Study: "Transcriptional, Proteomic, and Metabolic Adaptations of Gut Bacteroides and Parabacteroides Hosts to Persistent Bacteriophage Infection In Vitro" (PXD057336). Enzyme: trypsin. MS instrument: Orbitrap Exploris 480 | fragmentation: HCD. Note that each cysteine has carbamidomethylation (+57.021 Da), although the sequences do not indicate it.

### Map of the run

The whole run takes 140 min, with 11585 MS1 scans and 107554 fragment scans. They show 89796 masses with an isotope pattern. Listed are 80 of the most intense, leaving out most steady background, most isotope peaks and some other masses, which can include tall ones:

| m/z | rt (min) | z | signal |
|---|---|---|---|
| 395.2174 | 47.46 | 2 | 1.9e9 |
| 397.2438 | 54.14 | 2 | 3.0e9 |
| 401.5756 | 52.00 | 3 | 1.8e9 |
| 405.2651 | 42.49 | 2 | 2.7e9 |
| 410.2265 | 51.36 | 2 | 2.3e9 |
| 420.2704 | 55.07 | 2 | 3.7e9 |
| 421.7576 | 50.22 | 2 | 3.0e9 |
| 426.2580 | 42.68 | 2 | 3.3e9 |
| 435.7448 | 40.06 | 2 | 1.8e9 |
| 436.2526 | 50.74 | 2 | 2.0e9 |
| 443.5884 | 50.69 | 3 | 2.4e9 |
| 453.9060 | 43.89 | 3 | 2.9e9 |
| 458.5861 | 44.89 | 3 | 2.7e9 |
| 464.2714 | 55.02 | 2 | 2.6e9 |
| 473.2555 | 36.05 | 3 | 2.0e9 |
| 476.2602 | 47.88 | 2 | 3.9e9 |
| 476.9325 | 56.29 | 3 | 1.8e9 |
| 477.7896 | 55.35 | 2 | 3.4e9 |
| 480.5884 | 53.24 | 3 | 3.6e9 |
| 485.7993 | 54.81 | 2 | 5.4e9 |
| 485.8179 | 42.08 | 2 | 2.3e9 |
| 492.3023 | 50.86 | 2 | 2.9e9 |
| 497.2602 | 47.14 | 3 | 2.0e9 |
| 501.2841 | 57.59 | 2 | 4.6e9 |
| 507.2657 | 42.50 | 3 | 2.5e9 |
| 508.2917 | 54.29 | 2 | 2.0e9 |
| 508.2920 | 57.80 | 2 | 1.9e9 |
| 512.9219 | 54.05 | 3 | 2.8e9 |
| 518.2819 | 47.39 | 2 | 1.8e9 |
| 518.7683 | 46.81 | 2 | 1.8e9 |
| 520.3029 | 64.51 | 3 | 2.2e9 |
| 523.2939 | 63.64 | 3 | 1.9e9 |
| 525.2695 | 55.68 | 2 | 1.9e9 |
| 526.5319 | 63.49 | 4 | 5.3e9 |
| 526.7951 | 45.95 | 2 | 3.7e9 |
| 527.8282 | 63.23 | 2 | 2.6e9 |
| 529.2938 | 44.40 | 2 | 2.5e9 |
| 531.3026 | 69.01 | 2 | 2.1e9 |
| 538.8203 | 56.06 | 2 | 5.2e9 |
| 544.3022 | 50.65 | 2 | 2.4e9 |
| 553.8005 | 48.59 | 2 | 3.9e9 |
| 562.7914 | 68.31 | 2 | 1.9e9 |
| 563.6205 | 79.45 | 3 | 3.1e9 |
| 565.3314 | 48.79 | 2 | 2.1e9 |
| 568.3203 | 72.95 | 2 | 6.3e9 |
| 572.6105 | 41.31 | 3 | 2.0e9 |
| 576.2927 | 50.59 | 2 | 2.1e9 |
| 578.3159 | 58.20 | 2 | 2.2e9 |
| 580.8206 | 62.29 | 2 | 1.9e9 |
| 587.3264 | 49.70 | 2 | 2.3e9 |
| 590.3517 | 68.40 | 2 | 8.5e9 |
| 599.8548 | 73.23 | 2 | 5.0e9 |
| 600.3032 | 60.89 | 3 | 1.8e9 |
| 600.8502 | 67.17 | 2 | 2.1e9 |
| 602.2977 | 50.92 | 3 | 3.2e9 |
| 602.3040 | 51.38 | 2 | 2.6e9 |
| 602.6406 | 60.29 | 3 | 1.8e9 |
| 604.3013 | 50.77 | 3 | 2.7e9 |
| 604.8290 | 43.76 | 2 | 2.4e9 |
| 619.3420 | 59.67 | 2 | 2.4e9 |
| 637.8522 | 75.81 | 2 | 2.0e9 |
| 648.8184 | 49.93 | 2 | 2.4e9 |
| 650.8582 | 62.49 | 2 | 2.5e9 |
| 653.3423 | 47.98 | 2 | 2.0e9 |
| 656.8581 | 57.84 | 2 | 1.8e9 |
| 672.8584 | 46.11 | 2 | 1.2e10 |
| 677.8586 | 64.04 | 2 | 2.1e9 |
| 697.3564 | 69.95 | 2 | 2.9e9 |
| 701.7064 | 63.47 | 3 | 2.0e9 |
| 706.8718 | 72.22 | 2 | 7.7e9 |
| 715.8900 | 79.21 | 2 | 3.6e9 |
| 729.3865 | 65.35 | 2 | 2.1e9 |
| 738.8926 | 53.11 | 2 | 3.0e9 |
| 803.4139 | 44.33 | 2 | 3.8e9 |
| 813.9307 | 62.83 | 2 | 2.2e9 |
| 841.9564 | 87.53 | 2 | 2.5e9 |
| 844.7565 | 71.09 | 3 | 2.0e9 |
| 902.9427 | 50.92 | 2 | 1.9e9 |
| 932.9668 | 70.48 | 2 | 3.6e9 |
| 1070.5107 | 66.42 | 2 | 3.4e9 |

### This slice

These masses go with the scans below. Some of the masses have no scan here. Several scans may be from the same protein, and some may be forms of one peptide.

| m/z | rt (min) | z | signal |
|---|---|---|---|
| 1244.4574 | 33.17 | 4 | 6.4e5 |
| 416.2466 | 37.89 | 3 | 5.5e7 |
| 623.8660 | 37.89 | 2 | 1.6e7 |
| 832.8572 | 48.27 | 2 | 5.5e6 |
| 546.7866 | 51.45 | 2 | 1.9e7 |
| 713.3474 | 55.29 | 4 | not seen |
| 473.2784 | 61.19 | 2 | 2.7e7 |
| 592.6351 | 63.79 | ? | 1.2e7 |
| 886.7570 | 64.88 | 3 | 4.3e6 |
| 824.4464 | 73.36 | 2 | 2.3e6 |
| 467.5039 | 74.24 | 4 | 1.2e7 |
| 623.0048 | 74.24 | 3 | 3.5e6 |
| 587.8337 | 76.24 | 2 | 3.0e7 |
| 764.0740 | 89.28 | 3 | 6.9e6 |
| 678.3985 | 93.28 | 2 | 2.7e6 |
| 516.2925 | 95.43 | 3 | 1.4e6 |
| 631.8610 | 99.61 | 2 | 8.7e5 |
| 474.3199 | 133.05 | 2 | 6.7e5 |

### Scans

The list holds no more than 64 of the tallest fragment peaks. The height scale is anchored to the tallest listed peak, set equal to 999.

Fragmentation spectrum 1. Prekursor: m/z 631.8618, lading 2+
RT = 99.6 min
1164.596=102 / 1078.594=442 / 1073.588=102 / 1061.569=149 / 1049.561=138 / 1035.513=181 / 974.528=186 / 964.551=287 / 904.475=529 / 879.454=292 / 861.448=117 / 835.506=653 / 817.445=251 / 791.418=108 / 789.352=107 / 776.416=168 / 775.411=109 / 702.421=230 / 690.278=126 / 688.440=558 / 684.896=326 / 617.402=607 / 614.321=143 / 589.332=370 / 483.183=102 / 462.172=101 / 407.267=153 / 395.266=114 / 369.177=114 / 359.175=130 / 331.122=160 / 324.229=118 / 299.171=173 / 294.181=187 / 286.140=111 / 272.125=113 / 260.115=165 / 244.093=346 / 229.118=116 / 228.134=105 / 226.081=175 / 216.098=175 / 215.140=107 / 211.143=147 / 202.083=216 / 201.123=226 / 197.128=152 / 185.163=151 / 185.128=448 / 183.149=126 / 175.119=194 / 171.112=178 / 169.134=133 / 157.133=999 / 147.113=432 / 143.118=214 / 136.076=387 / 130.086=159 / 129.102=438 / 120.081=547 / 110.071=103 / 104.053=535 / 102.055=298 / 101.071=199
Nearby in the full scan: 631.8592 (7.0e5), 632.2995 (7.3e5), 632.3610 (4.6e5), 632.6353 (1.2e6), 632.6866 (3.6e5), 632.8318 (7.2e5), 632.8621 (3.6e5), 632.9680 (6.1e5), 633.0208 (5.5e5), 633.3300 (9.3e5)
Call: ALNEFAPLLFK
Conf.: 99%
Fragment matches: 157.133 = a2, 835.506 = y7, 617.402 = y5, 688.440 = y6, 120.081 = imm F, 185.128 = b2, 1078.594 = y9, 129.102 = y1-H2O, 147.113 = y1, 102.055 = imm E, 964.551 = y8, 294.181 = y2, 299.171 = b3, 130.086 = y1-NH3, 407.267 = y3, 1061.569 = y9-NH3, 324.229 = internal PLL, 395.266 = internal APLL
Further peaks fit a co-eluting peptide: SNEMVEVAMSDISNQLK, charge 3, m/z 632.30; its peaks: 202.083 = b2, 589.332 = y5, 690.278 = b6, 817.445 = y7, 904.475 = y8, 1035.513 = y9

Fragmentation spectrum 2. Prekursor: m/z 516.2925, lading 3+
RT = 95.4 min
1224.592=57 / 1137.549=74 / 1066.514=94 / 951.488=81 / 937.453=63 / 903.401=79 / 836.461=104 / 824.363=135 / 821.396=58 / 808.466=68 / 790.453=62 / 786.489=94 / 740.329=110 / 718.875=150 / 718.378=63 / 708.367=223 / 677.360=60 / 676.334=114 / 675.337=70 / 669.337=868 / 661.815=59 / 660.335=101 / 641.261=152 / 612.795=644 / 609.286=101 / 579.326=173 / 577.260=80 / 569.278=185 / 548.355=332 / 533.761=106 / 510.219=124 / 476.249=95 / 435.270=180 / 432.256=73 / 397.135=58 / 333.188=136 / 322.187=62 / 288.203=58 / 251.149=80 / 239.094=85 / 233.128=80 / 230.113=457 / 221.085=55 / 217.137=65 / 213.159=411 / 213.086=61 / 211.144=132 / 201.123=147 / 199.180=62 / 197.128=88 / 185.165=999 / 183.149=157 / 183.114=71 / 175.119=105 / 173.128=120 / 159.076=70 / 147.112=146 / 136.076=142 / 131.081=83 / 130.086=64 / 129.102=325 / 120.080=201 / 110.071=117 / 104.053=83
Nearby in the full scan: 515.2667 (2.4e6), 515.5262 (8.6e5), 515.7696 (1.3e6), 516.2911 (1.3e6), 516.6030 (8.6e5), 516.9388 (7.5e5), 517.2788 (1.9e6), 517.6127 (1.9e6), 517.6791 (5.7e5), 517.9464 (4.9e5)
Call: no confident match
Several fragments fit a peptide of similar m/z: LVLSADDKEFVGTR, charge 3, m/z 517.28; its peaks: 175.119 = y1, 213.159 = b2, 333.188 = y3, 432.256 = y4, 579.326 = y5, 708.367 = y6, 836.461 = y7, 951.488 = y8, 1066.514 = y9, 1137.549 = y10, 1224.592 = y11

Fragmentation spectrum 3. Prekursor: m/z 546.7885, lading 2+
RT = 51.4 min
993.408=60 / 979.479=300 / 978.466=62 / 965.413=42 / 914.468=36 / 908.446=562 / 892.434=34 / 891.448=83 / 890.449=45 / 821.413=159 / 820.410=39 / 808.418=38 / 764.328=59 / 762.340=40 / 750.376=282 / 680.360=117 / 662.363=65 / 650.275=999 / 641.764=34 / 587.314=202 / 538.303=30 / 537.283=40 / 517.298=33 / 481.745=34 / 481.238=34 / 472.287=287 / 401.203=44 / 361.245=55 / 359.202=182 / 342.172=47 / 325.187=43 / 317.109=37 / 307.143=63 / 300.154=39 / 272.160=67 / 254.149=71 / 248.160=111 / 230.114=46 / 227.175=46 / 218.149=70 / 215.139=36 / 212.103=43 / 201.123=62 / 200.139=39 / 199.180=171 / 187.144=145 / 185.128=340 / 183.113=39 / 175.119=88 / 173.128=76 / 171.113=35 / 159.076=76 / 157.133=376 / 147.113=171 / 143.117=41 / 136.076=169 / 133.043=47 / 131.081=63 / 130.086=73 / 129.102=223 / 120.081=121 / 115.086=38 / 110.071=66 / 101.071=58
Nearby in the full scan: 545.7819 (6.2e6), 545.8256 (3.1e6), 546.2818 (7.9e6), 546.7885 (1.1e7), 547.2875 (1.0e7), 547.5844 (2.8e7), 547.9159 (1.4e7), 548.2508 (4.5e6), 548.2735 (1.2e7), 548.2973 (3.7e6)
Call: IASAYDIPSR
Conf.: 99%
Fragment matches: 908.446 = y8, 157.133 = a2, 185.128 = b2, 979.479 = y9, 472.287 = y4, 750.376 = y6, 587.314 = y5, 359.202 = y3, 136.076 = imm Y, 821.413 = y7, 175.119 = y1, 159.076 = internal AS, 254.149 = b3-H2O, 272.160 = b3, 131.081 = internal AS-CO, 230.114 = internal ASA, 212.103 = internal ASA-H2O, 325.187 = b4-H2O, 481.238 = y9-H2O(2+)

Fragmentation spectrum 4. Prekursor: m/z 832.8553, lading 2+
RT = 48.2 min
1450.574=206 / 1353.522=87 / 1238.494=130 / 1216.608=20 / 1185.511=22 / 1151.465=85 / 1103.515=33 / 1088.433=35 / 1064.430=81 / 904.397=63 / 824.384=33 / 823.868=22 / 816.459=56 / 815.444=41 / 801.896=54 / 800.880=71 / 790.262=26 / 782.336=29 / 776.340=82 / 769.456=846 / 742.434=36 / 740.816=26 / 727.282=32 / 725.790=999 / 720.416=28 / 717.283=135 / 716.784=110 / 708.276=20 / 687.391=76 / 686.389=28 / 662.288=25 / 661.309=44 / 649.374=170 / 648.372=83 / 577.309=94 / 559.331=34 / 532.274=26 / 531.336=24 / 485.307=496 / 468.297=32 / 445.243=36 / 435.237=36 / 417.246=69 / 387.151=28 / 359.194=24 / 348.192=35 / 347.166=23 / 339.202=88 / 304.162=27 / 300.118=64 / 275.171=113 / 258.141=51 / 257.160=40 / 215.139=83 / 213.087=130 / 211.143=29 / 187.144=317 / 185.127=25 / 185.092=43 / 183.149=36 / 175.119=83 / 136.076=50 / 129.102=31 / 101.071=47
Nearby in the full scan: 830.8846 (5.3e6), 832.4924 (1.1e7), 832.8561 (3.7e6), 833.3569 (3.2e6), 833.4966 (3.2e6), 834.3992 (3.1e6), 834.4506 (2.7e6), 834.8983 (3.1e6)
Call: TLPDSSCQDEDLER
Conf.: 99%
Fragment matches: 725.790 = y12(2+), 187.144 = a2, 1450.574 = y12, 717.283 = y12-NH3(2+), 1238.494 = y10, 213.087 = internal PD, 716.784 = y12-H2O(2+), 1353.522 = y11, 1151.465 = y9, 215.139 = b2, 175.119 = y1, 776.340 = y6, 1064.430 = y8, 417.246 = y3, 300.118 = internal PDS, 904.397 = y7, 101.071 = imm Q, 661.309 = y5, 185.092 = internal PD-CO, 183.149 = internal LP-CO, 211.143 = internal LP, 782.336 = y13(2+), 387.151 = internal PDSS, 304.162 = y2, 532.274 = y4

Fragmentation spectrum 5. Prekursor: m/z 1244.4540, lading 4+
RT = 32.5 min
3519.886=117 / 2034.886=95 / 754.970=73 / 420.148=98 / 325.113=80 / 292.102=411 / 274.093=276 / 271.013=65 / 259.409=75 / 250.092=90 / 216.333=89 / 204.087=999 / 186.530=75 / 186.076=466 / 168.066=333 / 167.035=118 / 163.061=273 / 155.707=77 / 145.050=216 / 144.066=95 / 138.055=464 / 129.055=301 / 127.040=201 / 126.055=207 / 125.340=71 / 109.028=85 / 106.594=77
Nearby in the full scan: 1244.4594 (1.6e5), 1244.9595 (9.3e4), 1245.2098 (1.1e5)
Call: no peptide assigned

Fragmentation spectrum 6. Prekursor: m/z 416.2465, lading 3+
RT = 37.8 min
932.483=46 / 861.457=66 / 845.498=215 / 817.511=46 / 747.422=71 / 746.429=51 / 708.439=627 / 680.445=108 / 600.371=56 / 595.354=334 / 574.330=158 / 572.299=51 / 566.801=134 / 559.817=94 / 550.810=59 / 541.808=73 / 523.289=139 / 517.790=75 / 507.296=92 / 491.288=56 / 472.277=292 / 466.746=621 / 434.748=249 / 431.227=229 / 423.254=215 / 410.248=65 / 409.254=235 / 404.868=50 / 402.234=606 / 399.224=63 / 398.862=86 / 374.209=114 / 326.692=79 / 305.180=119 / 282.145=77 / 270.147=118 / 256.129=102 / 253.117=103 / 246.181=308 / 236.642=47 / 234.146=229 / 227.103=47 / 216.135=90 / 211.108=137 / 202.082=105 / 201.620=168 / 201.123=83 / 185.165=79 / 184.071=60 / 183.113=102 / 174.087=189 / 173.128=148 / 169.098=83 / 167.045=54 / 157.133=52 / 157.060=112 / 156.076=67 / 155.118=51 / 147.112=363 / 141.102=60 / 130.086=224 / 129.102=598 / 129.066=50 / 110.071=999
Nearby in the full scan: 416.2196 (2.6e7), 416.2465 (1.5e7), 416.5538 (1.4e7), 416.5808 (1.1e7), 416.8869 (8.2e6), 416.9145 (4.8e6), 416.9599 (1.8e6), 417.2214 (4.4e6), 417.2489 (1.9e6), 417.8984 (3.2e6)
Call: VIRPELHPASK
Conf.: 99%
Fragment matches: 110.071 = imm H, 708.439 = b6, 402.234 = y4, 129.102 = y1-H2O, 147.112 = y1, 595.354 = b5, 431.227 = y8-NH3(2+), 234.146 = y2, 130.086 = y1-NH3, 423.254 = b7(2+), 845.498 = b7, 201.620 = y4(2+), 574.330 = y10(2+), 305.180 = y3, 270.147 = y5(2+), 680.445 = a6, 256.129 = internal PAS, 507.296 = b9(2+), 216.135 = y2-H2O, 169.098 = internal PA, 185.165 = a2, 326.692 = y6(2+), 517.790 = y9(2+), 541.808 = b10-H2O(2+), 410.248 = precursor-H2O(3+), 141.102 = internal PA-CO, 550.810 = b10(2+), 227.103 = internal PE

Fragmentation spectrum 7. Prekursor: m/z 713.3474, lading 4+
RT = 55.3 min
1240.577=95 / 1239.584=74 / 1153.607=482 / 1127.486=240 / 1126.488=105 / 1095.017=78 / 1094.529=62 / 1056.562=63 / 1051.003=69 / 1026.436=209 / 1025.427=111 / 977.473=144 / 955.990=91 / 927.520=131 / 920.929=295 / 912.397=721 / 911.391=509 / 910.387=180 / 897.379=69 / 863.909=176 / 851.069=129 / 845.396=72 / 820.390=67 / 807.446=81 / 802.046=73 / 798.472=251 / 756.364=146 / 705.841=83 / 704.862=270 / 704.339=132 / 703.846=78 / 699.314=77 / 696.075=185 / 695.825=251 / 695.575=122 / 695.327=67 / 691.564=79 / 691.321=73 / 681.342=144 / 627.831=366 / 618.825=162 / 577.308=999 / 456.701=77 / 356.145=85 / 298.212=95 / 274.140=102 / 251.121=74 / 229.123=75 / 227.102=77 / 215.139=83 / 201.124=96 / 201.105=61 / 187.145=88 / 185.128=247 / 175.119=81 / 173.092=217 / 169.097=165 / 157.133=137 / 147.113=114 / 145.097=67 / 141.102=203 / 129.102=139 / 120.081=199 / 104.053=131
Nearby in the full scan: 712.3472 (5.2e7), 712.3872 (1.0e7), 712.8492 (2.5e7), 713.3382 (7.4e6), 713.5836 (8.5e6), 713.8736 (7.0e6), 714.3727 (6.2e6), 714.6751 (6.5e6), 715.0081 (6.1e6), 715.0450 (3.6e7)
Call: no reliable match
Several fragments fit a peptide of similar m/z: TATPEEPDQVVIK, charge 2, m/z 713.87; its peaks: 147.113 = y1, 173.092 = b2, 274.140 = b3, 798.472 = y7, 927.520 = y8, 1056.562 = y9, 1153.607 = y10

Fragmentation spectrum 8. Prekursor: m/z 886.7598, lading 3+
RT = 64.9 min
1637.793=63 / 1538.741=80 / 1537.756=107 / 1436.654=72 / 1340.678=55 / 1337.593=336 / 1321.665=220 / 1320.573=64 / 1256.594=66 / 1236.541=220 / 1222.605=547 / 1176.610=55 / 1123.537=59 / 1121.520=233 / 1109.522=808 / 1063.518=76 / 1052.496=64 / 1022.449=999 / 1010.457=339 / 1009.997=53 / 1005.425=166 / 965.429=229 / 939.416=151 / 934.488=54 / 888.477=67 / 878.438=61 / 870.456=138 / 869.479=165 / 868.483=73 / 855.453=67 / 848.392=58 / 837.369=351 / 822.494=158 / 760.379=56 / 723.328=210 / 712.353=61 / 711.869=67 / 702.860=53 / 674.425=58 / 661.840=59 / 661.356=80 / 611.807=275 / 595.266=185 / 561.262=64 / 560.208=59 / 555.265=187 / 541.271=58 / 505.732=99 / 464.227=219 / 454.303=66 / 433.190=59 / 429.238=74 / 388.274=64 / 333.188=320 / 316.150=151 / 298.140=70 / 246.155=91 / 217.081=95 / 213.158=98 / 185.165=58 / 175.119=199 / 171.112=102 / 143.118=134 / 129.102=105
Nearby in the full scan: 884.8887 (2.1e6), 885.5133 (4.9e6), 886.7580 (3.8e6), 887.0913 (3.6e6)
Call: AVSEATNHEAVLVTDVGQNQMMSAR
Conf.: 99%
Fragment matches: 1022.449 = y9, 1109.522 = b11, 1222.605 = b12, 837.369 = y7, 1010.457 = b10, 1337.593 = y12, 333.188 = y3, 611.807 = b12(2+), 1121.520 = y10, 965.429 = y8, 1236.541 = y11, 1321.665 = b13, 464.227 = y4, 723.328 = y6, 175.119 = y1, 555.265 = b11(2+), 595.266 = y5, 1005.425 = y9-NH3, 316.150 = internal VSE, 939.416 = b9, 143.118 = a2, 1537.756 = b15, 171.112 = b2, 505.732 = b10(2+), 213.158 = internal VL, 217.081 = internal SE, 246.155 = y2, 1436.654 = y13, 298.140 = y5(2+), 711.869 = b14(2+), 561.262 = y10(2+), 1320.573 = y12-NH3, 185.165 = internal VL-CO, 760.379 = b15-H2O(2+), 702.860 = b14-H2O(2+)

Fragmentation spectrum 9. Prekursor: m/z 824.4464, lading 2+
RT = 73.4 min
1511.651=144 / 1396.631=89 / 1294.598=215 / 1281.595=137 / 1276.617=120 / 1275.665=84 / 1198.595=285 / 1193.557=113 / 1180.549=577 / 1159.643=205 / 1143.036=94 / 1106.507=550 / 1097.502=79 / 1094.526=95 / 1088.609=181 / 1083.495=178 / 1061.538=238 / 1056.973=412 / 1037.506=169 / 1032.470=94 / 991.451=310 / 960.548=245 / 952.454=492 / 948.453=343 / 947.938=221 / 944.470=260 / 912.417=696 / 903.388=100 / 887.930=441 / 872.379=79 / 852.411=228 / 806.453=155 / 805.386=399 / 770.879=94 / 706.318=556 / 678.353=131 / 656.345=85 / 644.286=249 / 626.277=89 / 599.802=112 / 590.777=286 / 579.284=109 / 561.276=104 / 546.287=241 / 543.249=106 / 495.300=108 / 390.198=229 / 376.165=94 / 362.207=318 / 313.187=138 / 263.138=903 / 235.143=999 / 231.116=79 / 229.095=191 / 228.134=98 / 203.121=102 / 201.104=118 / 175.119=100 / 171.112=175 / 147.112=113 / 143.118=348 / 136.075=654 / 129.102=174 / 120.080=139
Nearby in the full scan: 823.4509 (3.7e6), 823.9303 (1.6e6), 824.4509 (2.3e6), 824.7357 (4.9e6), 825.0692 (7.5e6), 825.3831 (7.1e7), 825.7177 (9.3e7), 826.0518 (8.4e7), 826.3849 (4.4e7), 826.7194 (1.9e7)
Call: INNFAQGTGLGLTVSR
Conf.: 90%
Fragment matches: 960.548 = y10, 1159.643 = y12, 1088.609 = y11, 120.080 = imm F, 543.249 = b5-NH3, 175.119 = y1, 228.134 = b2
Further peaks fit a co-eluting peptide: YVVMSAPSKDDTPMFVCGVNEK, charge 3, m/z 825.38; its peaks: 147.112 = y1, 263.138 = b2, 362.207 = b3, 390.198 = y3, 546.287 = y5, 706.318 = y6, 805.386 = y7, 952.454 = y8, 1083.495 = y9, 1180.549 = y10, 1193.557 = b11, 1281.595 = y11, 1294.598 = b12, 1396.631 = y12, 1511.651 = y13

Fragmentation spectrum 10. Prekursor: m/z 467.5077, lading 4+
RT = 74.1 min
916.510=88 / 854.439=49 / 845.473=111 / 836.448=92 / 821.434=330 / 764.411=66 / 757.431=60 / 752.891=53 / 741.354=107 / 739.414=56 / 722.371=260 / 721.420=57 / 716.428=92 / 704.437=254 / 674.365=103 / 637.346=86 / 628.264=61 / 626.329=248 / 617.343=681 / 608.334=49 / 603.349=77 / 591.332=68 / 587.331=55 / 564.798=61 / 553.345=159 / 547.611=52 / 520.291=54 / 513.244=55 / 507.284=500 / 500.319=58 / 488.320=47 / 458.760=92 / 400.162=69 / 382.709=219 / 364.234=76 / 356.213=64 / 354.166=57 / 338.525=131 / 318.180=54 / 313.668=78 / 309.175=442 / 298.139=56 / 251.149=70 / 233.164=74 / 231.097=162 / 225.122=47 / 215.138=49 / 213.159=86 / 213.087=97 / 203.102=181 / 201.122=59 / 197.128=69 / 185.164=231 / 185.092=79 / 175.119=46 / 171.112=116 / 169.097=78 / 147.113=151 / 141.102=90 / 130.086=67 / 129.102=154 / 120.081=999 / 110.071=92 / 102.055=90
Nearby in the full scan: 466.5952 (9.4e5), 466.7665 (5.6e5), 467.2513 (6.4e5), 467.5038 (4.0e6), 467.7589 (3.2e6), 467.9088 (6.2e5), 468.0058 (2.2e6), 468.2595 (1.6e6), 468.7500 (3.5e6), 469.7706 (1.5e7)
Call: IIHFDIDPAEIDKNVK
Conf.: 90%
Fragment matches: 120.081 = imm F, 507.284 = y9(2+), 626.329 = b5, 129.102 = y1-H2O, 147.113 = y1, 338.525 = y9(3+), 845.473 = y7, 458.760 = y8(2+), 716.428 = y6, 110.071 = imm H, 102.055 = imm E, 916.510 = y8, 313.668 = b5(2+), 603.349 = y5, 364.234 = b3, 400.162 = internal HFD, 130.086 = y1-NH3, 564.798 = y10(2+), 298.139 = internal PAE, 739.414 = b6, 513.244 = internal IHFD, 547.611 = y14(3+), 854.439 = b7, 488.320 = y4

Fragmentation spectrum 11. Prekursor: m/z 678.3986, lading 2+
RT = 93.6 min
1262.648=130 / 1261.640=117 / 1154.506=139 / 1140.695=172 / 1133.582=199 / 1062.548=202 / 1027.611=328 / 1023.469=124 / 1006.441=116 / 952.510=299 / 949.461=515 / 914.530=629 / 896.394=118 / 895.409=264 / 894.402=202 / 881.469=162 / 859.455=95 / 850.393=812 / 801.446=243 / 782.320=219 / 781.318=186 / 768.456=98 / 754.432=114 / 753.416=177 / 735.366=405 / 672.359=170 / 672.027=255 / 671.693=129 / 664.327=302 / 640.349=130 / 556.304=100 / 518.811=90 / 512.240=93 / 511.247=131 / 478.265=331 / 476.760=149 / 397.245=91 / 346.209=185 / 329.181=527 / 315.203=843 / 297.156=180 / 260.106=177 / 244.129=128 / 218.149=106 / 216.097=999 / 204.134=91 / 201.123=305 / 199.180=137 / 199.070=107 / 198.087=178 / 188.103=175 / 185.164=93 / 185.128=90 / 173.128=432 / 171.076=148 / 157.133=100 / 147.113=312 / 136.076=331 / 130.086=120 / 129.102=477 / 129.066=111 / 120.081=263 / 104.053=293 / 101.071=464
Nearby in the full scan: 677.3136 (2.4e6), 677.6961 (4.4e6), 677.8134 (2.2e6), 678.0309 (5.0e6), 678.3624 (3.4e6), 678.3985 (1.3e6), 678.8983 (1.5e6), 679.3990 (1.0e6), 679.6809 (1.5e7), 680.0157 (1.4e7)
Call: TNLILDNLIAAGK
Conf.: 99%
Fragment matches: 216.097 = b2, 914.530 = y9, 329.181 = b3, 129.102 = y1-H2O, 1027.611 = y10, 147.113 = y1, 801.446 = y8, 346.209 = y4, 198.087 = b2-H2O, 188.103 = a2, 1140.695 = y11, 130.086 = y1-NH3, 199.070 = b2-NH3, 204.134 = y2
Further peaks fit a co-eluting peptide: QSVVDKIQALVDAGEYPAK, charge 3, m/z 677.70; its peaks: 218.149 = y2, 315.203 = y3, 478.265 = y4, 664.327 = y6, 735.366 = y7, 850.393 = y8, 949.461 = y9, 1062.548 = y10, 1133.582 = y11, 1261.640 = y12

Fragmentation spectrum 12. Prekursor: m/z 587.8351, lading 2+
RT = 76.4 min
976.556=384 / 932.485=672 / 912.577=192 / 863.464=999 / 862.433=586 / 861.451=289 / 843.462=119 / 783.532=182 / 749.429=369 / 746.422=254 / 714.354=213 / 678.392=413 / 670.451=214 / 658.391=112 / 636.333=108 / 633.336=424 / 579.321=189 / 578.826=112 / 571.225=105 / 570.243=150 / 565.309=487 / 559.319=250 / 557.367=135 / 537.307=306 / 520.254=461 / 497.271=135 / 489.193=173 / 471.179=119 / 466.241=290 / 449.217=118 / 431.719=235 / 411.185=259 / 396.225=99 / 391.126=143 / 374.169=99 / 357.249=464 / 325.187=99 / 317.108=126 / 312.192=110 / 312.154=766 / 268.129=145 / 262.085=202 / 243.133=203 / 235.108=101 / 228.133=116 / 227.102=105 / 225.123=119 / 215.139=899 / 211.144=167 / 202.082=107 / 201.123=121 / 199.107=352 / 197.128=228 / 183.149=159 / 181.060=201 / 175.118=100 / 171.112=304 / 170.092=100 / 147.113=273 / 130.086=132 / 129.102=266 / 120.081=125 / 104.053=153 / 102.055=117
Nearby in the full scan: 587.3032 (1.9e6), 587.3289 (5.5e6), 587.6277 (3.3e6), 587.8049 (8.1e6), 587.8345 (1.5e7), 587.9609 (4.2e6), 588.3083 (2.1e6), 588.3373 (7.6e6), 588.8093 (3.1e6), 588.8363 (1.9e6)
Call: TPLNAIVGFSR
Conf.: 99%
Fragment matches: 863.464 = y8, 565.309 = y5, 678.392 = y6, 976.556 = y9, 749.429 = y7, 199.107 = b2, 537.307 = y10(2+), 171.112 = a2, 466.241 = y4, 579.321 = precursor-NH3(2+), 497.271 = b5, 120.081 = imm F, 449.217 = y4-NH3, 578.826 = precursor-H2O(2+), 312.192 = b3, 175.118 = y1, 325.187 = internal PLN, 396.225 = internal PLNA
Further peaks fit a co-eluting peptide: NM[Oxidation]EIISIPLK, charge 2, m/z 587.33; its peaks: 147.113 = y1, 262.085 = b2, 357.249 = y3, 391.126 = b3, 557.367 = y5, 670.451 = y6, 783.532 = y7, 912.577 = y8

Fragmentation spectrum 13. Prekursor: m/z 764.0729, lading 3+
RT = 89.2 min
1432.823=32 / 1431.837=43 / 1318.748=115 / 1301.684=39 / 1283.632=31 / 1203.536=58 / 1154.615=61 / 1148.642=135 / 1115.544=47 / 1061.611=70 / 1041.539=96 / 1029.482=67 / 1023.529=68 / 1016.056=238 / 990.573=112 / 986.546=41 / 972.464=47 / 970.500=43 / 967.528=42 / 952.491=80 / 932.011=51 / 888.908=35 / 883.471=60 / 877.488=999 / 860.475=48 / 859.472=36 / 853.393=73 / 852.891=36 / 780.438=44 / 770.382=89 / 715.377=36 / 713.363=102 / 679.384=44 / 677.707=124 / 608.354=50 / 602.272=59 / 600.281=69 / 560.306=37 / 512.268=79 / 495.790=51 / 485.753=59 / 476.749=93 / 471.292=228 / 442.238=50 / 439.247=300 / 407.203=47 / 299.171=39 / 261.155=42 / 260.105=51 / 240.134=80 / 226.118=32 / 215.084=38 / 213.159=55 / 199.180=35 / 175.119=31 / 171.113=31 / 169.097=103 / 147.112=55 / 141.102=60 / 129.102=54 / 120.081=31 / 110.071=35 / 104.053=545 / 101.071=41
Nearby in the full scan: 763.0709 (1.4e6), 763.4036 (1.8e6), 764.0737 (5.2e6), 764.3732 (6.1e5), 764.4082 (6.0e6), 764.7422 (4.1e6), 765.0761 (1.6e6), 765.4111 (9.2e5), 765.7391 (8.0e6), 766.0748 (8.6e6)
Call: AGMPAGCTLLGLSALPTAHPLNK
Conf.: 99%
Fragment matches: 877.488 = y8, 104.053 = imm M, 439.247 = y8(2+), 1016.056 = y20(2+), 471.292 = y4, 1148.642 = y11, 677.707 = y20(3+), 1318.748 = y13, 990.573 = y9, 169.097 = internal PA, 1061.611 = y10, 600.281 = internal PAGCTL, 1029.482 = b11, 141.102 = internal PA-CO, 147.112 = y1, 129.102 = y1-H2O, 495.790 = y9(2+), 932.011 = y18(2+), 260.105 = b3, 608.354 = y5, 407.203 = internal PTAH, 972.464 = b10, 780.438 = y7, 679.384 = y6, 1431.837 = y14, 967.528 = y19(2+), 261.155 = y2, 101.071 = a2, 859.472 = y8-H2O, 110.071 = imm H, 226.118 = internal PAG, 171.113 = internal LG

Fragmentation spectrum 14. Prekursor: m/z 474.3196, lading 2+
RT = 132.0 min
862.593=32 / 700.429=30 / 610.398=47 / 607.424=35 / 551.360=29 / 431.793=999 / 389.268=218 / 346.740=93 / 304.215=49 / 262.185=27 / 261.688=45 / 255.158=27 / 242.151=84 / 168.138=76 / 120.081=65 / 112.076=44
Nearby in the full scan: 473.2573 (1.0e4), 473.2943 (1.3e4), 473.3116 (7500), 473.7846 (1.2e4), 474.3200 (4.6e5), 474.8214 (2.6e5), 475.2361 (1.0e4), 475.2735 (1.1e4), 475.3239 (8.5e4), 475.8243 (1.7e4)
Call: LILGKYLK
Conf.: 45%
Fragment matches: 551.360 = y4

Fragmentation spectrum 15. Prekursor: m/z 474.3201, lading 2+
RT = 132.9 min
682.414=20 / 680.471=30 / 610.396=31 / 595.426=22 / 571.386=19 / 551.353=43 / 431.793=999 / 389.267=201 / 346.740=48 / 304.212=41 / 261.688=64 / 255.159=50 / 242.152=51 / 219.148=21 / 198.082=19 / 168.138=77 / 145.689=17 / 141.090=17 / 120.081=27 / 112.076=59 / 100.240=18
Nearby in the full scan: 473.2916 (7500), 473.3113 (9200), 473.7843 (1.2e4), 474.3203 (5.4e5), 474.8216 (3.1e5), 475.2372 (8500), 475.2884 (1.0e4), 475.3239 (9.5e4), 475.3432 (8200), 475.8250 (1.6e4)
Call: LILGKYLK
Conf.: 40%
Fragment matches: 551.353 = y4

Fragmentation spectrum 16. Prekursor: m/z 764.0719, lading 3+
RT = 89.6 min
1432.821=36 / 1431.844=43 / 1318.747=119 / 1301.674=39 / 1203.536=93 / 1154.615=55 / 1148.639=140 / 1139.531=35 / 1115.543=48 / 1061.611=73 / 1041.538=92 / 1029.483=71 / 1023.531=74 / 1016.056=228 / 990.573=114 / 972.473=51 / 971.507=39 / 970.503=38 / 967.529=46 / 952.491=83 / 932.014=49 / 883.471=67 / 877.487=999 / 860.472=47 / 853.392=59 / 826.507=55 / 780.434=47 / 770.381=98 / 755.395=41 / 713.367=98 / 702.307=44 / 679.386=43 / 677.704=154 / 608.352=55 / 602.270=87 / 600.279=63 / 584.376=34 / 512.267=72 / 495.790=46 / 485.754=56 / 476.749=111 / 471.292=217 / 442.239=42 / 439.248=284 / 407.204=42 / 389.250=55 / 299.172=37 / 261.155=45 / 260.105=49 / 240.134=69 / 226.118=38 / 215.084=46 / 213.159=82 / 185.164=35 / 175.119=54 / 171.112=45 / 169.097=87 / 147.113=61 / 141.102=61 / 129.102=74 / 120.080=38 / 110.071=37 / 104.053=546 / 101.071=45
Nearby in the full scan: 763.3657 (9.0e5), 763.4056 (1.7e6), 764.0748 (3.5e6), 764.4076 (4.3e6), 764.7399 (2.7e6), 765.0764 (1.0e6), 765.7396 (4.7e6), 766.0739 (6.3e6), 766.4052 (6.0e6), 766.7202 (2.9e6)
Same precursor as scan 13 and at about the same time. The peaks in common include scan 13's y9(2+), y10, y11, y13, y18(2+), y19(2+), y20(2+) and y20(3+).
Call: AGMPAGCTLLGLSALPTAHPLNK
Conf.: 99%
Fragment matches: 877.487 = y8, 104.053 = imm M, 439.248 = y8(2+), 1016.056 = y20(2+), 471.292 = y4, 677.704 = y20(3+), 1148.639 = y11, 1318.747 = y13, 990.573 = y9, 169.097 = internal PA, 129.102 = y1-H2O, 1061.611 = y10, 1029.483 = b11, 600.279 = internal PAGCTL, 141.102 = internal PA-CO, 147.113 = y1, 608.352 = y5, 260.105 = b3, 932.014 = y18(2+), 780.434 = y7, 495.790 = y9(2+), 967.529 = y19(2+), 261.155 = y2, 171.112 = internal LG, 101.071 = a2, 679.386 = y6, 407.204 = internal PTAH, 226.118 = internal PAG, 110.071 = imm H

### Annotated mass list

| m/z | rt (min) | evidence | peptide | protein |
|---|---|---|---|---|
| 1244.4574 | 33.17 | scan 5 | unlabelled | - |
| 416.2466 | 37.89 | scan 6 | VIRPELHPASK | ilvB |
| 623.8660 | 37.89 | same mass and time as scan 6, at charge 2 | VIRPELHPASK | ilvB |
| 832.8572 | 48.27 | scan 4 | TLPDSSCQDEDLER | histidine kinase (A0A6N2V1T1) |
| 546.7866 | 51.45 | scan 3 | IASAYDIPSR | ilvB |
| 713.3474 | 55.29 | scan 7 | unlabelled | - |
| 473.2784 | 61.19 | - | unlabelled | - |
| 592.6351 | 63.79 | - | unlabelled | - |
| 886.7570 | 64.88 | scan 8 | AVSEATNHEAVLVTDVGQNQMMSAR | ilvB |
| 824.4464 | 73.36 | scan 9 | INNFAQGTGLGLTVSR | histidine kinase (A0A6N2V1T1) |
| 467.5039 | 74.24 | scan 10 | IIHFDIDPAEIDKNVK | ilvB |
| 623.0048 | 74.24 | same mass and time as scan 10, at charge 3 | IIHFDIDPAEIDKNVK | ilvB |
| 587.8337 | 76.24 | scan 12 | TPLNAIVGFSR | histidine kinase (A0A6N2V1T1) |
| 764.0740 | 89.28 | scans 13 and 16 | AGMPAGCTLLGLSALPTAHPLNK | ilvB |
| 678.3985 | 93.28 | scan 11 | TNLILDNLIAAGK | Carbohydrate acetyl esterase/feruloyl esterase (A0A6N2WPH9) |
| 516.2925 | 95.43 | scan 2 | unlabelled | - |
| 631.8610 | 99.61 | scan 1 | ALNEFAPLLFK | Carbohydrate acetyl esterase/feruloyl esterase (A0A6N2WPH9) |
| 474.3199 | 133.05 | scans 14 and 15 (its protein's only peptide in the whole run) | LILGKYLK (only a guess) | NYN domain-containing protein (A0AA46UEU0), if the peptide is right (rests on one peptide) |

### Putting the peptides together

- Scans 1 and 11: 2 peptides of Carbohydrate acetyl esterase/feruloyl esterase (axe1-6A_5, A0A6N2WPH9, Bacteroides intestinalis). These scans cover residues 196-208 and 372-382 of its 382 residues.
- Scans 3, 6, 8, 10, 13 and 16: 5 peptides of Acetolactate synthase (ilvB, A0A4V1YTV1, Bacteroides intestinalis). These scans cover residues 233-255, 300-315, 358-368, 378-402 and 504-513 of its 564 residues.
- Scans 4, 9 and 12: 3 peptides of histidine kinase (luxQ_9, A0A6N2V1T1, Bacteroides intestinalis). These scans cover residues 41-54, 202-212 and 360-375 of its 404 residues.